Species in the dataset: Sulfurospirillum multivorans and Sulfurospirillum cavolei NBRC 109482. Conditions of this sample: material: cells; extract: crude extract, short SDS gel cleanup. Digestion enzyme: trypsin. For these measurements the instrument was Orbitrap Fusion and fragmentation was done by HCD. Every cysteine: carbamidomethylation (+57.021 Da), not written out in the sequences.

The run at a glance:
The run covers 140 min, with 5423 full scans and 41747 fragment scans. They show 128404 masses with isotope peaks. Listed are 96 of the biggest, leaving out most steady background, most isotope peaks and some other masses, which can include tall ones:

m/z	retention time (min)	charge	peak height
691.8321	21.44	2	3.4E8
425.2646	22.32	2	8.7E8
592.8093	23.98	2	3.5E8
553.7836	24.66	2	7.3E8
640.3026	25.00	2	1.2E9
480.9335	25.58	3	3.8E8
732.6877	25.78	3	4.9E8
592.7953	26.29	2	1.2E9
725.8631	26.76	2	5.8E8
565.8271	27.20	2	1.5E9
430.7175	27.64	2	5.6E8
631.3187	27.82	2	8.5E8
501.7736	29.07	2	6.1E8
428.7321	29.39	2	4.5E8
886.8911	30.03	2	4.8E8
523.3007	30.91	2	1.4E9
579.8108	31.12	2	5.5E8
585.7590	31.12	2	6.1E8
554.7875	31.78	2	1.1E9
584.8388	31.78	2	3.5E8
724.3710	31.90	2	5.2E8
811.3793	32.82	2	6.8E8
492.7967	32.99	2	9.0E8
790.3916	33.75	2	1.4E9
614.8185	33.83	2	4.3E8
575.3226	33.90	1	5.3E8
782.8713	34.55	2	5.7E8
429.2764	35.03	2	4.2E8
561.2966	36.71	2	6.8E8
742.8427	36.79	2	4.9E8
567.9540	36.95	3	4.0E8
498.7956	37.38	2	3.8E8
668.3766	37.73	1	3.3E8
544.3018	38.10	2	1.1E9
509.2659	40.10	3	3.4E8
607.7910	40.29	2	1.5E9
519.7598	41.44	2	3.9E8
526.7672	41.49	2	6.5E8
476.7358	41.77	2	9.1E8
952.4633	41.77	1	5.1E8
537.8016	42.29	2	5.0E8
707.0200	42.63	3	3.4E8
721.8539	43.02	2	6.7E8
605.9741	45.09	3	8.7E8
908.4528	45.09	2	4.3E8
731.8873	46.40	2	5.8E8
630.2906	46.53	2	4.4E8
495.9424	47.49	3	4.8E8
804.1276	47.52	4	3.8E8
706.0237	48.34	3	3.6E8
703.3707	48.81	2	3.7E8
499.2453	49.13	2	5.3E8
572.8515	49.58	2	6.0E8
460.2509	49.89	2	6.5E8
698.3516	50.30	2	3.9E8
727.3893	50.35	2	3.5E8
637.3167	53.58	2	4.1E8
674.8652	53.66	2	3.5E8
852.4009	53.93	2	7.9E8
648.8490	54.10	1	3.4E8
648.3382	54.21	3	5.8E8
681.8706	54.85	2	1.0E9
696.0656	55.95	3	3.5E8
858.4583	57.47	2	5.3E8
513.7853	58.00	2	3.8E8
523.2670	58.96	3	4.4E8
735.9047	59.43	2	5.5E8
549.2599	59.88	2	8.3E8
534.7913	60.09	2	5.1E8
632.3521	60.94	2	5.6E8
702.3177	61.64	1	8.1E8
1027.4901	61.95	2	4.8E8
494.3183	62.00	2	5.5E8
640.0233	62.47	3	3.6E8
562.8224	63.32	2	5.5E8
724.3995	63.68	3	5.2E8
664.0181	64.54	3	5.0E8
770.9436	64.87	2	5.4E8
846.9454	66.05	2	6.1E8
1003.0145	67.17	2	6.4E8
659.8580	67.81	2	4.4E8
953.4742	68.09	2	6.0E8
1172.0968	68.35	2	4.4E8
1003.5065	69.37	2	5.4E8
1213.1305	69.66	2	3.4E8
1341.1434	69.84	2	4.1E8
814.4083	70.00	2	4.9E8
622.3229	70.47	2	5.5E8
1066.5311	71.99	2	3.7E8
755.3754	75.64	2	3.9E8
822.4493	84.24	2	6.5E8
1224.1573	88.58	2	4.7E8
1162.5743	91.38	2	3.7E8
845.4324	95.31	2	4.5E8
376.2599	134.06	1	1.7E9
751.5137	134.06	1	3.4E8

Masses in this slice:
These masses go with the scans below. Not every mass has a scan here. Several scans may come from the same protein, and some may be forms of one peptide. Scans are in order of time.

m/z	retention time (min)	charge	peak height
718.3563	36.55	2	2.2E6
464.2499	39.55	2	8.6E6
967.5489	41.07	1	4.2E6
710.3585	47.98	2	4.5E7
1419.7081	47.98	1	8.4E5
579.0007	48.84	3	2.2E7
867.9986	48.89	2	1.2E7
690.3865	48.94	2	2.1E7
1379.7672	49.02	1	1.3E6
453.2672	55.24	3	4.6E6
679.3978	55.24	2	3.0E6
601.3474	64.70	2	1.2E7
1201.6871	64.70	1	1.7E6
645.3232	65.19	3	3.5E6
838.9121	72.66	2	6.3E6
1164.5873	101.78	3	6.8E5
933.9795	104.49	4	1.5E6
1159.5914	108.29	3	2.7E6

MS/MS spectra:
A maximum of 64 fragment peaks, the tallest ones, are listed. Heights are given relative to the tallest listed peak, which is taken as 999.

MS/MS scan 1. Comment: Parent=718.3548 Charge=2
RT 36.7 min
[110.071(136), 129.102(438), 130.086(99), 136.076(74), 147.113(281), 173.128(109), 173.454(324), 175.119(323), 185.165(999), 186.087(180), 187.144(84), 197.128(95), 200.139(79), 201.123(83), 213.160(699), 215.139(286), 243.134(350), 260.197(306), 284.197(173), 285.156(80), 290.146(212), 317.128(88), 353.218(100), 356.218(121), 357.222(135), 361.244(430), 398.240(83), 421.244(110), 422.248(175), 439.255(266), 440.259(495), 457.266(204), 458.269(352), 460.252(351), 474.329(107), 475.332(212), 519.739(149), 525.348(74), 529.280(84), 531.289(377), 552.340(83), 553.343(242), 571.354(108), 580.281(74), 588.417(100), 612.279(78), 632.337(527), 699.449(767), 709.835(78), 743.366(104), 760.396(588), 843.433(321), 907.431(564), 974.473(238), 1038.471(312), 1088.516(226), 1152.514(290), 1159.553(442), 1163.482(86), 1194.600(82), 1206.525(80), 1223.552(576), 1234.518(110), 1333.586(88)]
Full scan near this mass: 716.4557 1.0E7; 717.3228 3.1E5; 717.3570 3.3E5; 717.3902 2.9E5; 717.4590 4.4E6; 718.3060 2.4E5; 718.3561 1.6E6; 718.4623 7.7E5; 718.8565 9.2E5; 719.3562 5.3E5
Peptide call: LVANMM(+15.99)QTAGIDR
Confidence in the match: 99%
Protein: Ribose-phosphate pyrophosphokinase (prs, A0AA86AJZ7)
Explained peaks: 175.119 y1; 185.165 a2; 186.087 internal-AN; 213.160 b2; 284.197 b3; 285.156 internal-VAN; 290.146 y2; 317.128 internal-ANM; 398.240 b4; 460.252 y4; 519.739 y9++; 529.280 b5; 531.289 y5; 580.281 y11-CH4SO++; 612.279 y11++; 632.337 y6; 743.366 y7-NH3; 760.396 y7; 843.433 y8-CH4SO; 907.431 y8; 974.473 y9-CH4SO; 1038.471 y9; 1088.516 y10-CH4SO; 1152.514 y10; 1159.553 y11-CH4SO; 1206.525 y11-NH3; 1223.552 y11

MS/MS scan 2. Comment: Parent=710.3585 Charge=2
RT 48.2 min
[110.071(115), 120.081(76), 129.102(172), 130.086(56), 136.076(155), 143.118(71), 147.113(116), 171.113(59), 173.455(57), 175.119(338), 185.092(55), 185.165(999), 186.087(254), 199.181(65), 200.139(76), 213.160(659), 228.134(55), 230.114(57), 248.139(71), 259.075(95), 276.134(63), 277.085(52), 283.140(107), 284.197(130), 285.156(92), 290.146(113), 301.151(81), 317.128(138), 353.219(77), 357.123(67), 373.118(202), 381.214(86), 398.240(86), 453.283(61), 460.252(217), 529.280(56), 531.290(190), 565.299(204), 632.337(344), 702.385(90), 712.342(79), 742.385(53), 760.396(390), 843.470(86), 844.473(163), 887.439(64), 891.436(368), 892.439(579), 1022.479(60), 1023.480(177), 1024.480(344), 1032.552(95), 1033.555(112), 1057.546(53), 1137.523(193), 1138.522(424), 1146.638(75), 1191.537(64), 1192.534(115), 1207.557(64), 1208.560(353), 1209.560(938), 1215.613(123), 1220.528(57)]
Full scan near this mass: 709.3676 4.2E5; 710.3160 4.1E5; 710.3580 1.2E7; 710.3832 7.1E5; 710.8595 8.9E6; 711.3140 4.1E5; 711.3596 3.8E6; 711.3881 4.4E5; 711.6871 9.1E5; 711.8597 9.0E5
Against scan 1, this peptide measures about 15.99 Da lighter. Shared peaks include scan 1's b4, b5, y1, y2, y4, y5, y6 and y7. Moved by the same mass: scan 1's y8 to 891.436, y9 to 1022.479, y11 to 1207.557.
Peptide call: LVANMMQTAGIDR
Confidence in the match: 99%
Protein: Ribose-phosphate pyrophosphokinase (prs, A0AA86AJZ7)
Explained peaks: 175.119 y1; 185.165 a2; 213.160 b2; 230.114 internal-TAG; 283.140 internal-QTA-H2O; 284.197 b3; 285.156 internal-VAN; 290.146 y2; 301.151 internal-QTA; 317.128 internal-ANM; 381.214 b4-NH3; 398.240 b4; 460.252 y4; 529.280 b5; 531.290 y5; 632.337 y6; 742.385 y7-H2O; 760.396 y7; 891.436 y8; 1022.479 y9; 1207.557 y11

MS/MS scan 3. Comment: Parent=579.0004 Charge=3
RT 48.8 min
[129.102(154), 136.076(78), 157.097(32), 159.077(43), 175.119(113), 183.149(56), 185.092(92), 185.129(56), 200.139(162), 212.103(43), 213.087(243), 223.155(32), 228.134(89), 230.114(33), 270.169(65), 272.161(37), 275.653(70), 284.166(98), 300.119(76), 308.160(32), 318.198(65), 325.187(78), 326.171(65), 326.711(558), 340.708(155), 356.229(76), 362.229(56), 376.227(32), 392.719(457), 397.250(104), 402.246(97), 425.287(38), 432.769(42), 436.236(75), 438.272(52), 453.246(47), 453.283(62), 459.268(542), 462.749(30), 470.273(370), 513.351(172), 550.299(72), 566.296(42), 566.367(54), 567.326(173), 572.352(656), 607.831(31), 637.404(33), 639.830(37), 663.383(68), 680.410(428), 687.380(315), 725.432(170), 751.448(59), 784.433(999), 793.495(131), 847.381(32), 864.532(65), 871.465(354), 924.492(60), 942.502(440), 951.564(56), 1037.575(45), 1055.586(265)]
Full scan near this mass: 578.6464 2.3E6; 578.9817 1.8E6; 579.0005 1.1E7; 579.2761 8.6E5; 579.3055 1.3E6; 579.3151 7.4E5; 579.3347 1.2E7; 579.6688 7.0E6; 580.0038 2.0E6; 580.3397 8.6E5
Peptide call: NLKNPIIASPDIGGVAR
Confidence in the match: 99%
Protein: Ribose-phosphate pyrophosphokinase (prs, A0AA86AJZ7)
Explained peaks: 129.102 internal-GV-CO; 157.097 internal-GV; 159.077 internal-AS; 175.119 y1; 185.092 internal-SP; 185.129 internal-IA; 200.139 a2; 212.103 internal-NP; 213.087 internal-PD; 228.134 b2; 272.161 internal-IAS; 275.653 b5-NH3++; 284.166 b5++; 300.119 internal-SPD; 325.187 internal-NPI; 326.171 internal-PDI; 340.708 b6++; 356.229 b3; 392.719 y8++; 397.250 b7++; 402.246 y4; 432.769 b8++; 436.236 y9++; 438.272 internal-NPII; 453.246 b4-NH3; 453.283 internal-LKNP; 459.268 y5; 462.749 y10-H2O++; 470.273 b4; 550.299 b5-NH3; 567.326 b5; 572.352 y6; 663.383 b6-NH3; 680.410 b6; 687.380 y7; 784.433 y8; 793.495 b7; 864.532 b8; 871.465 y9; 924.492 y10-H2O; 942.502 y10; 951.564 b9; 1037.575 y11-H2O; 1055.586 y11

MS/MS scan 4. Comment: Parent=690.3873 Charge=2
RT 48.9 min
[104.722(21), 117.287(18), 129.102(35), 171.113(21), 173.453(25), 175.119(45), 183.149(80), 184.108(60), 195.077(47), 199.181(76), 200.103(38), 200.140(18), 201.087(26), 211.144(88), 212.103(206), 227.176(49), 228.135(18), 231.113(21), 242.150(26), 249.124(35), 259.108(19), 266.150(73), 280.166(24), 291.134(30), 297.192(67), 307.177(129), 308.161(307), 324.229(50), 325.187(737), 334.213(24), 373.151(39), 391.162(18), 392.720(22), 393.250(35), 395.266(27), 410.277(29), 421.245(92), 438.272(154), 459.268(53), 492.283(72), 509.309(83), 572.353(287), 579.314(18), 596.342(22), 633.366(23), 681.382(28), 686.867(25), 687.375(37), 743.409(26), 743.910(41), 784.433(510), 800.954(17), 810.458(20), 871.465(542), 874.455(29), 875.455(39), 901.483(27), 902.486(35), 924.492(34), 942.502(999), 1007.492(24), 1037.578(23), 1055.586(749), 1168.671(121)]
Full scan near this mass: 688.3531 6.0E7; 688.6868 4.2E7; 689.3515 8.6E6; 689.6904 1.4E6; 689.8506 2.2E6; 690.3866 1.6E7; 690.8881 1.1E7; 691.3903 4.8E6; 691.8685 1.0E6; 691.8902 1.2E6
Against scan 3, this peptide measures about 355.22 Da lighter. Recurring here: that scan's y5, y6, y7, y8, y8++, y9, y10 and y11. Shifted by that mass: that scan's b5 to 212.103 (b2 here), b6 to 325.187 (b3 here), b7 to 438.272 (b4 here), b8 to 509.309 (b5 here), b9 to 596.342 (b6 here).
Peptide call: NPIIASPDIGGVAR
Confidence in the match: 99%
Protein: Ribose-phosphate pyrophosphokinase (prs, A0AA86AJZ7)
Explained peaks: 171.113 internal-IG; 175.119 y1; 183.149 internal-PI-CO; 184.108 a2; 195.077 b2-NH3; 199.181 internal-II-CO; 211.144 internal-PI; 212.103 b2; 227.176 internal-II; 228.135 internal-IGG; 297.192 a3; 307.177 b3-H2O; 308.161 b3-NH3; 324.229 internal-PII; 325.187 b3; 392.720 y8++; 395.266 internal-PIIA; 410.277 a4; 421.245 b4-NH3; 438.272 b4; 459.268 y5; 492.283 b5-NH3; 509.309 b5; 572.353 y6; 579.314 b6-NH3; 596.342 b6; 633.366 y13++; 681.382 prec-H2O++; 687.375 y7; 784.433 y8; 871.465 y9; 924.492 y10-H2O; 942.502 y10; 1037.578 y11-H2O; 1055.586 y11; 1168.671 y12

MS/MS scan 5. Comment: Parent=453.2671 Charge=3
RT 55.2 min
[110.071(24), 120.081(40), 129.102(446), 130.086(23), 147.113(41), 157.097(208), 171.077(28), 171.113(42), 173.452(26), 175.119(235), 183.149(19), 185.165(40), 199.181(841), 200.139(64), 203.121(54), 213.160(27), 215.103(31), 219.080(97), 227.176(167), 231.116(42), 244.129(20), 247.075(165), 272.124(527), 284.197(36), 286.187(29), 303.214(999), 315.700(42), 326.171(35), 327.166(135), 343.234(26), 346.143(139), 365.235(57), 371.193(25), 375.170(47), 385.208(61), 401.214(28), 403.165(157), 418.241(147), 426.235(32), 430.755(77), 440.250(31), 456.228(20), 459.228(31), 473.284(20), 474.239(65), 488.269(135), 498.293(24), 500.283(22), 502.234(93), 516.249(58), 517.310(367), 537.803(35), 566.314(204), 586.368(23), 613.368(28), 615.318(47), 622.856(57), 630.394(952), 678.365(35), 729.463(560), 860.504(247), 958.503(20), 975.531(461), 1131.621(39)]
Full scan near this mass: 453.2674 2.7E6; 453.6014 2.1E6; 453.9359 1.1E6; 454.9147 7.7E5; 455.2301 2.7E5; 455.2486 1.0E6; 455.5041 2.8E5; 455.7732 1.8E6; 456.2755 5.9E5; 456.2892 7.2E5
Peptide call: LLGVDMVIVDKR
Confidence in the match: 99%
Protein: Ribose-phosphate pyrophosphokinase (prs, A0AA86AJZ7)
Explained peaks: 129.102 internal-GV-CO; 157.097 internal-GV; 171.113 internal-LG; 175.119 y1; 185.165 internal-VI-CO; 199.181 a2; 203.121 internal-MV-CO; 213.160 internal-VI; 215.103 internal-VD; 219.080 internal-DM-CO; 227.176 b2; 231.116 internal-MV; 244.129 internal-DK; 247.075 internal-DM; 272.124 internal-GVD; 284.197 b3; 286.187 y2-NH3; 303.214 y2; 315.700 y5++; 346.143 internal-VDM; 365.235 y6++; 385.208 internal-LGVD; 401.214 y3-NH3; 403.165 internal-GVDM; 418.241 y3; 430.755 y7++; 459.228 internal-DMVI; 488.269 y8++; 498.293 b5; 500.283 y4-NH3; 517.310 y4; 537.803 y9++; 566.314 y10++; 613.368 y5-NH3; 622.856 y11++; 630.394 y5; 729.463 y6; 860.504 y7; 958.503 y8-NH3; 975.531 y8; 1131.621 y10

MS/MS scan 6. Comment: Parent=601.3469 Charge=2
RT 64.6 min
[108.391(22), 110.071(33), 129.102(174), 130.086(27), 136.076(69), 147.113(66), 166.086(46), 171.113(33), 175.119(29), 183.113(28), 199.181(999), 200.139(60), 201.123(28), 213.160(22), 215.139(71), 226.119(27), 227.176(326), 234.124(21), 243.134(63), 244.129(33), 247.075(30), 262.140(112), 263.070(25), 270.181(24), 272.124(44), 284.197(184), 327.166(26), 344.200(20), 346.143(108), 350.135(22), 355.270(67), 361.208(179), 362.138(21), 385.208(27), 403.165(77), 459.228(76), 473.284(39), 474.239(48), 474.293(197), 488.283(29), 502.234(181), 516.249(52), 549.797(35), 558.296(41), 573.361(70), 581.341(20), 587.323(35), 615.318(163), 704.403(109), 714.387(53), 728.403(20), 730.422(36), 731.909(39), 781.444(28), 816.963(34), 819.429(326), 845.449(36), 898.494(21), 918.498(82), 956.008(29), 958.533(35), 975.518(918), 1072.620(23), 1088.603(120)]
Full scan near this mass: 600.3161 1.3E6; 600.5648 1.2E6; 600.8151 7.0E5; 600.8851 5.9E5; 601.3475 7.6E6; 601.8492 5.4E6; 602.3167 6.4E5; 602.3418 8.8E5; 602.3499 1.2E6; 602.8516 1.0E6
Against scan 5, this peptide measures about 156.10 Da lighter. Shared peaks include that scan's b2 and b3. Moved by the same mass: scan 5's y2 to 147.113 (y1 here), y3 to 262.140 (y2 here), y4 to 361.208 (y3 here), y5 to 474.293 (y4 here), y6 to 573.361 (y5 here).
Peptide call: LLGVDMVIVDK
Confidence in the match: 99%
Protein: Ribose-phosphate pyrophosphokinase (prs, A0AA86AJZ7)
Explained peaks: 129.102 y1-H2O; 130.086 y1-NH3; 147.113 y1; 171.113 internal-LG; 199.181 a2; 213.160 internal-VI; 227.176 b2; 244.129 y2-H2O; 247.075 internal-DM; 262.140 y2; 270.181 internal-LGV; 272.124 internal-GVD; 284.197 b3; 344.200 internal-MVI; 346.143 internal-VDM; 361.208 y3; 385.208 internal-LGVD; 403.165 internal-GVDM; 459.228 internal-DMVI; 474.293 y4; 573.361 y5; 704.403 y6; 728.403 b7; 819.429 y7; 918.498 y8; 975.518 y9; 1088.603 y10

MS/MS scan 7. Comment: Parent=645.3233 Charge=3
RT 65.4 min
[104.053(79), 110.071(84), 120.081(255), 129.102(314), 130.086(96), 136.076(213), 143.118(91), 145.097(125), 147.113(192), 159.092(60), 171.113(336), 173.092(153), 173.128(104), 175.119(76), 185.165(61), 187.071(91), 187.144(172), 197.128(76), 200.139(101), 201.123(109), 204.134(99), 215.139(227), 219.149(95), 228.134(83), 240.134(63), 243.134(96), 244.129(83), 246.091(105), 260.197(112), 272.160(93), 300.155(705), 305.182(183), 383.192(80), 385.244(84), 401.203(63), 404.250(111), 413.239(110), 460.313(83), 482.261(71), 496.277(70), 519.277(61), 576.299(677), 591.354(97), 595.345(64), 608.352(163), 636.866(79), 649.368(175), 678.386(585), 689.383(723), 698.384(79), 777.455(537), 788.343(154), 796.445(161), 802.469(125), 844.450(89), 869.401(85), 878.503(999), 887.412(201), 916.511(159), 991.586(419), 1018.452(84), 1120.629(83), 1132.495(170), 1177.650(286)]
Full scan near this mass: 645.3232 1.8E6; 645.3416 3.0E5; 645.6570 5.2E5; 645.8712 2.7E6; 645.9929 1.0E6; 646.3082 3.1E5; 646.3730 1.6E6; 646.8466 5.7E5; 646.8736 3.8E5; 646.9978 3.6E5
Peptide call: EKANESEVMNIIGDVTGK
Confidence in the match: 99%
Protein: Ribose-phosphate pyrophosphokinase (prs, A0AA86AJZ7)
Explained peaks: 104.053 Imm-M; 129.102 y1-H2O; 130.086 y1-NH3; 147.113 y1; 204.134 y2; 240.134 b2-H2O; 305.182 y3; 404.250 y4; 519.277 y5; 576.299 y6; 689.383 y7; 788.343 b7; 802.469 y8; 869.401 b8-H2O; 887.412 b8; 916.511 y9; 1018.452 b9; 1132.495 b10
Apparently also in the isolation window: LGELTVSMSIIK (2+, m/z 645.87): 171.113 b2; 260.197 y2; 300.155 b3; 413.239 b4; 460.313 y4; 591.354 y5; 678.386 y6; 777.455 y7; 878.503 y8; 991.586 y9; 1120.629 y10; 1177.650 y11

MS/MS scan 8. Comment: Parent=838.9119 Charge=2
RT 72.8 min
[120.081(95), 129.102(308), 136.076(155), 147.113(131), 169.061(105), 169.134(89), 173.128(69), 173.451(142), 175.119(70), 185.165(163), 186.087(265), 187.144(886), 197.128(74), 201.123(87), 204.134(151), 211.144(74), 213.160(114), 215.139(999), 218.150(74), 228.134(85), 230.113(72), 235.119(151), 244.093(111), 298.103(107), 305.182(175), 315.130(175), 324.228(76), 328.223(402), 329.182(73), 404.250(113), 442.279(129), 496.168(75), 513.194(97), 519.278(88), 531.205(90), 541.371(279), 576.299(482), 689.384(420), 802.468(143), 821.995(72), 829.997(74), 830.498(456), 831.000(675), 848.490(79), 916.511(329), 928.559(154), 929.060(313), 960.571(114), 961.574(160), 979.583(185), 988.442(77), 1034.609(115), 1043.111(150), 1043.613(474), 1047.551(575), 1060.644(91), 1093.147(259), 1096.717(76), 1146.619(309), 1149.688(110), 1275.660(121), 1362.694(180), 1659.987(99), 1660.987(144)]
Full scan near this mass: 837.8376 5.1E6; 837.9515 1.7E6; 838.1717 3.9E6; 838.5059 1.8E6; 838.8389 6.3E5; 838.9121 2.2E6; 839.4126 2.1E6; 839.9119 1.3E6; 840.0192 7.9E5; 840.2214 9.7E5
Compared with scan 7, this peptide measures about 257.14 Da lighter. Shared peaks include that scan's y2, y3, y4, y5, y6, y7, y8 and y9. Moved by the same mass: scan 7's b7 to 531.205 (b5 here).
Peptide call: ANESEVMNIIGDVTGK
Confidence in the match: 99%
Protein: Ribose-phosphate pyrophosphokinase (prs, A0AA86AJZ7)
Explained peaks: 129.102 y1-H2O; 147.113 y1; 169.061 b2-NH3; 186.087 b2; 204.134 y2; 298.103 b3-NH3; 305.182 y3; 315.130 b3; 404.250 y4; 513.194 b5-H2O; 519.278 y5; 531.205 b5; 576.299 y6; 689.384 y7; 802.468 y8; 916.511 y9; 988.442 b9; 1047.551 y10; 1146.619 y11; 1275.660 y12; 1362.694 y13

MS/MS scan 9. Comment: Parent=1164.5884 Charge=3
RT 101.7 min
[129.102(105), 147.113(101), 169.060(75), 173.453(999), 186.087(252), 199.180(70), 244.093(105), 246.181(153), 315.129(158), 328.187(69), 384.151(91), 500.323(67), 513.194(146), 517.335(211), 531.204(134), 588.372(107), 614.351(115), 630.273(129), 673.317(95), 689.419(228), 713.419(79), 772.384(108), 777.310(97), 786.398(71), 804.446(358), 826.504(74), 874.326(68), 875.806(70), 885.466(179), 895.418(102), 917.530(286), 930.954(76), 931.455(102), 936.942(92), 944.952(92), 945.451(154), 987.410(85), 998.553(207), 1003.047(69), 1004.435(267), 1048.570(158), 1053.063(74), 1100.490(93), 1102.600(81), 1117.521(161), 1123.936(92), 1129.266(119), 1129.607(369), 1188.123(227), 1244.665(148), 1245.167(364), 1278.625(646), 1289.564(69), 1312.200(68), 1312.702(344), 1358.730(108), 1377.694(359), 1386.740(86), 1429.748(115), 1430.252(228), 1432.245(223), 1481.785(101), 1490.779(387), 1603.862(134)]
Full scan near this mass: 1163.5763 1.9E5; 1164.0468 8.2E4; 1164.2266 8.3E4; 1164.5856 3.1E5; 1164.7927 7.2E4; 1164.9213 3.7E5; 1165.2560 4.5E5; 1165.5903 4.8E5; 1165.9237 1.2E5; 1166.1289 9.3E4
Relative to scan 8, this peptide measures about 1814.93 Da heavier. Recurring here: scan 8's b2, b3, b5 and y1.
Peptide call: ANESEVM(+15.99)NIIGDVTGKDVILVDDMIDTAGTIVK
Confidence in the match: 99%
Protein: Ribose-phosphate pyrophosphokinase (prs, A0AA86AJZ7)
Explained peaks: 129.102 y1-H2O; 147.113 y1; 169.060 b2-NH3; 186.087 b2; 244.093 internal-NE; 246.181 y2; 315.129 b3; 328.187 internal-DVI; 384.151 b4-H2O; 513.194 b5-H2O; 517.335 y5; 531.204 b5; 588.372 y6; 630.273 b6; 689.419 y7; 777.310 b7; 804.446 y8; 874.326 b8-NH3; 895.418 b17++; 917.530 y9; 944.952 b18++; 945.451 b18++ isotope; 987.410 b9-NH3; 1004.435 b9; 1048.570 y10; 1100.490 b10-NH3; 1117.521 b10; 1188.123 y23++; 1244.665 y24++; 1245.167 y24++ isotope; 1278.625 y12; 1289.564 b12; 1377.694 y13; 1490.779 y14; 1603.862 y15

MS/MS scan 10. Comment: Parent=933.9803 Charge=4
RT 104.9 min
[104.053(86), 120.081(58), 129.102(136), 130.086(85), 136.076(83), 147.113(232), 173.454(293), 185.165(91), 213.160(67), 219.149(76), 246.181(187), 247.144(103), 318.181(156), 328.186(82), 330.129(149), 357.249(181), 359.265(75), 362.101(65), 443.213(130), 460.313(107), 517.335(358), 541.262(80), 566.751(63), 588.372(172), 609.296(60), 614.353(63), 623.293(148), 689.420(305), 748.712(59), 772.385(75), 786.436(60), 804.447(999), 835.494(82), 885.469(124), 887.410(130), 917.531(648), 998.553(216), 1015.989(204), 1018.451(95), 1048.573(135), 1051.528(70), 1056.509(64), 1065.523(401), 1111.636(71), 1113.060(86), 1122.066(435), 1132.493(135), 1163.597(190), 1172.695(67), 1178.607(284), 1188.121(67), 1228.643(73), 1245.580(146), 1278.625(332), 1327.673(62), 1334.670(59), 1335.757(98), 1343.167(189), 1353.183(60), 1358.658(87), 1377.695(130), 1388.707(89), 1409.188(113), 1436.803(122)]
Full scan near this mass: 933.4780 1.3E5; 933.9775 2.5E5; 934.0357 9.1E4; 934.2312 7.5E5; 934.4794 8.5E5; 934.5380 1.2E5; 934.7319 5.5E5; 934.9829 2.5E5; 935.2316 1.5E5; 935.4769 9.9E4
Against scan 7, this peptide measures about 1798.94 Da heavier. The peaks in common include scan 7's b8, b9, b10 and y1.
Peptide call: EKANESEVMNIIGDVTGKDVILVDDMIDTAGTIVK
Confidence in the match: 98%
Protein: Ribose-phosphate pyrophosphokinase (prs, A0AA86AJZ7)
Explained peaks: 104.053 Imm-M; 129.102 y1-H2O; 130.086 y1-NH3; 147.113 y1; 185.165 internal-VI-CO; 213.160 internal-VI; 246.181 y2; 328.186 internal-DVI; 330.129 internal-VDD; 359.265 y3; 362.101 internal-DDM; 443.213 internal-LVDD; 460.313 y4; 517.335 y5; 566.751 b10++; 588.372 y6; 623.293 b11++; 689.420 y7; 786.436 y8-H2O; 804.447 y8; 887.410 b8; 917.531 y9; 1015.989 b19++; 1018.451 b9; 1048.573 y10; 1056.509 b20-H2O++; 1065.523 b20++; 1113.060 b21-H2O++; 1122.066 b21++; 1132.493 b10; 1163.597 y11; 1178.607 b22++; 1188.121 y23++; 1245.580 b11; 1278.625 y12; 1343.167 b25++; 1358.658 b12; 1377.695 y13

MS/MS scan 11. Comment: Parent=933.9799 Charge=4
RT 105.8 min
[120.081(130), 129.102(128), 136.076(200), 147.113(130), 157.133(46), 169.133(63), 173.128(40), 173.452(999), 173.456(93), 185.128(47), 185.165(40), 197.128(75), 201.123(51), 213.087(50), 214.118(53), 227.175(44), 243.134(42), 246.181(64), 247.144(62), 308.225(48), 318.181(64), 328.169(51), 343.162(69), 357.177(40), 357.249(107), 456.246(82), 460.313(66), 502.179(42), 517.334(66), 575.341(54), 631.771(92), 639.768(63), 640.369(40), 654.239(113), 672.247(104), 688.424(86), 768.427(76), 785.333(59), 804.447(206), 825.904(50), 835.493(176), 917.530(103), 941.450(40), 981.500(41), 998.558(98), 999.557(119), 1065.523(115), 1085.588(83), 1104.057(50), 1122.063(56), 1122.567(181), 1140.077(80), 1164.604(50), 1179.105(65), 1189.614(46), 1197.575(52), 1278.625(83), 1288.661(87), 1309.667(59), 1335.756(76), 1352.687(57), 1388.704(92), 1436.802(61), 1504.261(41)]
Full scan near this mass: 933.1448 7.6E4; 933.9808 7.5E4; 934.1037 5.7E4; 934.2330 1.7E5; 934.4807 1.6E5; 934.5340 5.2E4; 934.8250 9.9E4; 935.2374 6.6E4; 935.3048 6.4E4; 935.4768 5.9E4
The same precursor as scan 10. Shared peaks include scan 10's b21++, y1, y2, y4, y5, y8, y9 and y12.
Peptide call: EKANESEVMNIIGDVTGKDVILVDDMIDTAGTIVK
Confidence in the match: 90%
Protein: Ribose-phosphate pyrophosphokinase (prs, A0AA86AJZ7)
Explained peaks: 129.102 y1-H2O; 147.113 y1; 246.181 y2; 460.313 y4; 517.334 y5; 804.447 y8; 917.530 y9; 1065.523 b20++; 1122.063 b21++; 1278.625 y12
Apparently also in the isolation window: VNELLAQPDIDGVVITHGTDTVEETSYFLDLTVK (4+, m/z 933.73): 214.118 b2; 343.162 b3; 456.246 b4; 575.341 y5; 640.369 b6; 688.424 y6; 768.427 b7; 835.493 y7; 998.558 y8; 1085.588 y9

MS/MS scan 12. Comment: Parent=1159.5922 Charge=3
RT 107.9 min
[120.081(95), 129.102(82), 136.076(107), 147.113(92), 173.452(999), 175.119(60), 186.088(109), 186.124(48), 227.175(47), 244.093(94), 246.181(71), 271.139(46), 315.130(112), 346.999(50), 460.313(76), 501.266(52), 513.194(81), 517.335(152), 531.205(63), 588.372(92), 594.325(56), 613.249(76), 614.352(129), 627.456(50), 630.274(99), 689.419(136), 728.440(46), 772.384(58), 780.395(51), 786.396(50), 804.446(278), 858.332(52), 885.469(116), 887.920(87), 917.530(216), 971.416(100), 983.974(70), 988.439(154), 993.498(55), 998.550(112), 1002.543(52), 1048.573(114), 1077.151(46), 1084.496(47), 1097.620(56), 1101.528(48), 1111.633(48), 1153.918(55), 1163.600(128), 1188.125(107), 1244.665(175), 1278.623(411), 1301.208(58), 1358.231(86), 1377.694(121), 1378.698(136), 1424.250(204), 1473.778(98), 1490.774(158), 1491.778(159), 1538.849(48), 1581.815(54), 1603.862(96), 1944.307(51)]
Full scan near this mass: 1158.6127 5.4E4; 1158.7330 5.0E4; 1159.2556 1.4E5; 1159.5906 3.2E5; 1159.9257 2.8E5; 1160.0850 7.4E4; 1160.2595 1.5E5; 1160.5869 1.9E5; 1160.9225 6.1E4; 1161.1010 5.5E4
Peptide call: ANESEVMNIIGDVTGKDVILVDDMIDTAGTIVK with an M+1 precursor
Confidence in the match: 99%
Protein: Ribose-phosphate pyrophosphokinase (prs, A0AA86AJZ7)
Explained peaks: 129.102 y1-H2O; 147.113 y1; 186.088 b2; 186.124 internal-GK; 227.175 internal-II; 244.093 internal-NE; 246.181 y2; 315.130 b3; 460.313 y4; 513.194 b5-H2O; 517.335 y5; 531.205 b5; 588.372 y6; 613.249 b6-NH3; 630.274 b6; 689.419 y7; 804.446 y8; 858.332 b8-NH3; 917.530 y9; 971.416 b9-NH3; 988.439 b9; 993.498 b19++; 1048.573 y10; 1084.496 b10-NH3; 1101.528 b10; 1163.600 y11; 1188.125 y23++; 1244.665 y24++; 1278.623 y12; 1301.208 y25++; 1358.231 y26++; 1377.694 y13; 1378.698 y13 isotope; 1490.774 y14; 1491.778 y14 isotope; 1603.862 y15

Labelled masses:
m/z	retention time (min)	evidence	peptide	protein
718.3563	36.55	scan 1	LVANMM(+15.99)QTAGIDR	prs
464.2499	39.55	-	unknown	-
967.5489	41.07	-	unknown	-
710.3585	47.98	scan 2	LVANMMQTAGIDR	prs
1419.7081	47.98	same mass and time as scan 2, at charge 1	LVANMMQTAGIDR	prs
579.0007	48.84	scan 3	NLKNPIIASPDIGGVAR	prs
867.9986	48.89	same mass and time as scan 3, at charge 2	NLKNPIIASPDIGGVAR	prs
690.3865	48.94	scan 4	NPIIASPDIGGVAR	prs
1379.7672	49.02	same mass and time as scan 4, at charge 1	NPIIASPDIGGVAR	prs
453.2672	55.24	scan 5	LLGVDMVIVDKR	prs
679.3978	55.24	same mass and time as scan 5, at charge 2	LLGVDMVIVDKR	prs
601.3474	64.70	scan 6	LLGVDMVIVDK	prs
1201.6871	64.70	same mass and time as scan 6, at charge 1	LLGVDMVIVDK	prs
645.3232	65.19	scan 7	EKANESEVMNIIGDVTGK	prs
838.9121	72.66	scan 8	ANESEVMNIIGDVTGK	prs
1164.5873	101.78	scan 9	ANESEVM(+15.99)NIIGDVTGKDVILVDDMIDTAGTIVK	prs
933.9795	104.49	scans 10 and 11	EKANESEVMNIIGDVTGKDVILVDDMIDTAGTIVK	prs
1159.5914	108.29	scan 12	ANESEVMNIIGDVTGKDVILVDDMIDTAGTIVK with an M+1 precursor	prs

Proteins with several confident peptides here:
- Scans 1, 2, 3, 4, 5, 6, 7, 8, 9, 10, 11 and 12: 9 peptides of Ribose-phosphate pyrophosphokinase (prs, A0AA86AJZ7). These scans cover residues 111-123, 159-175, 182-193 and 195-229 of its 309 residues.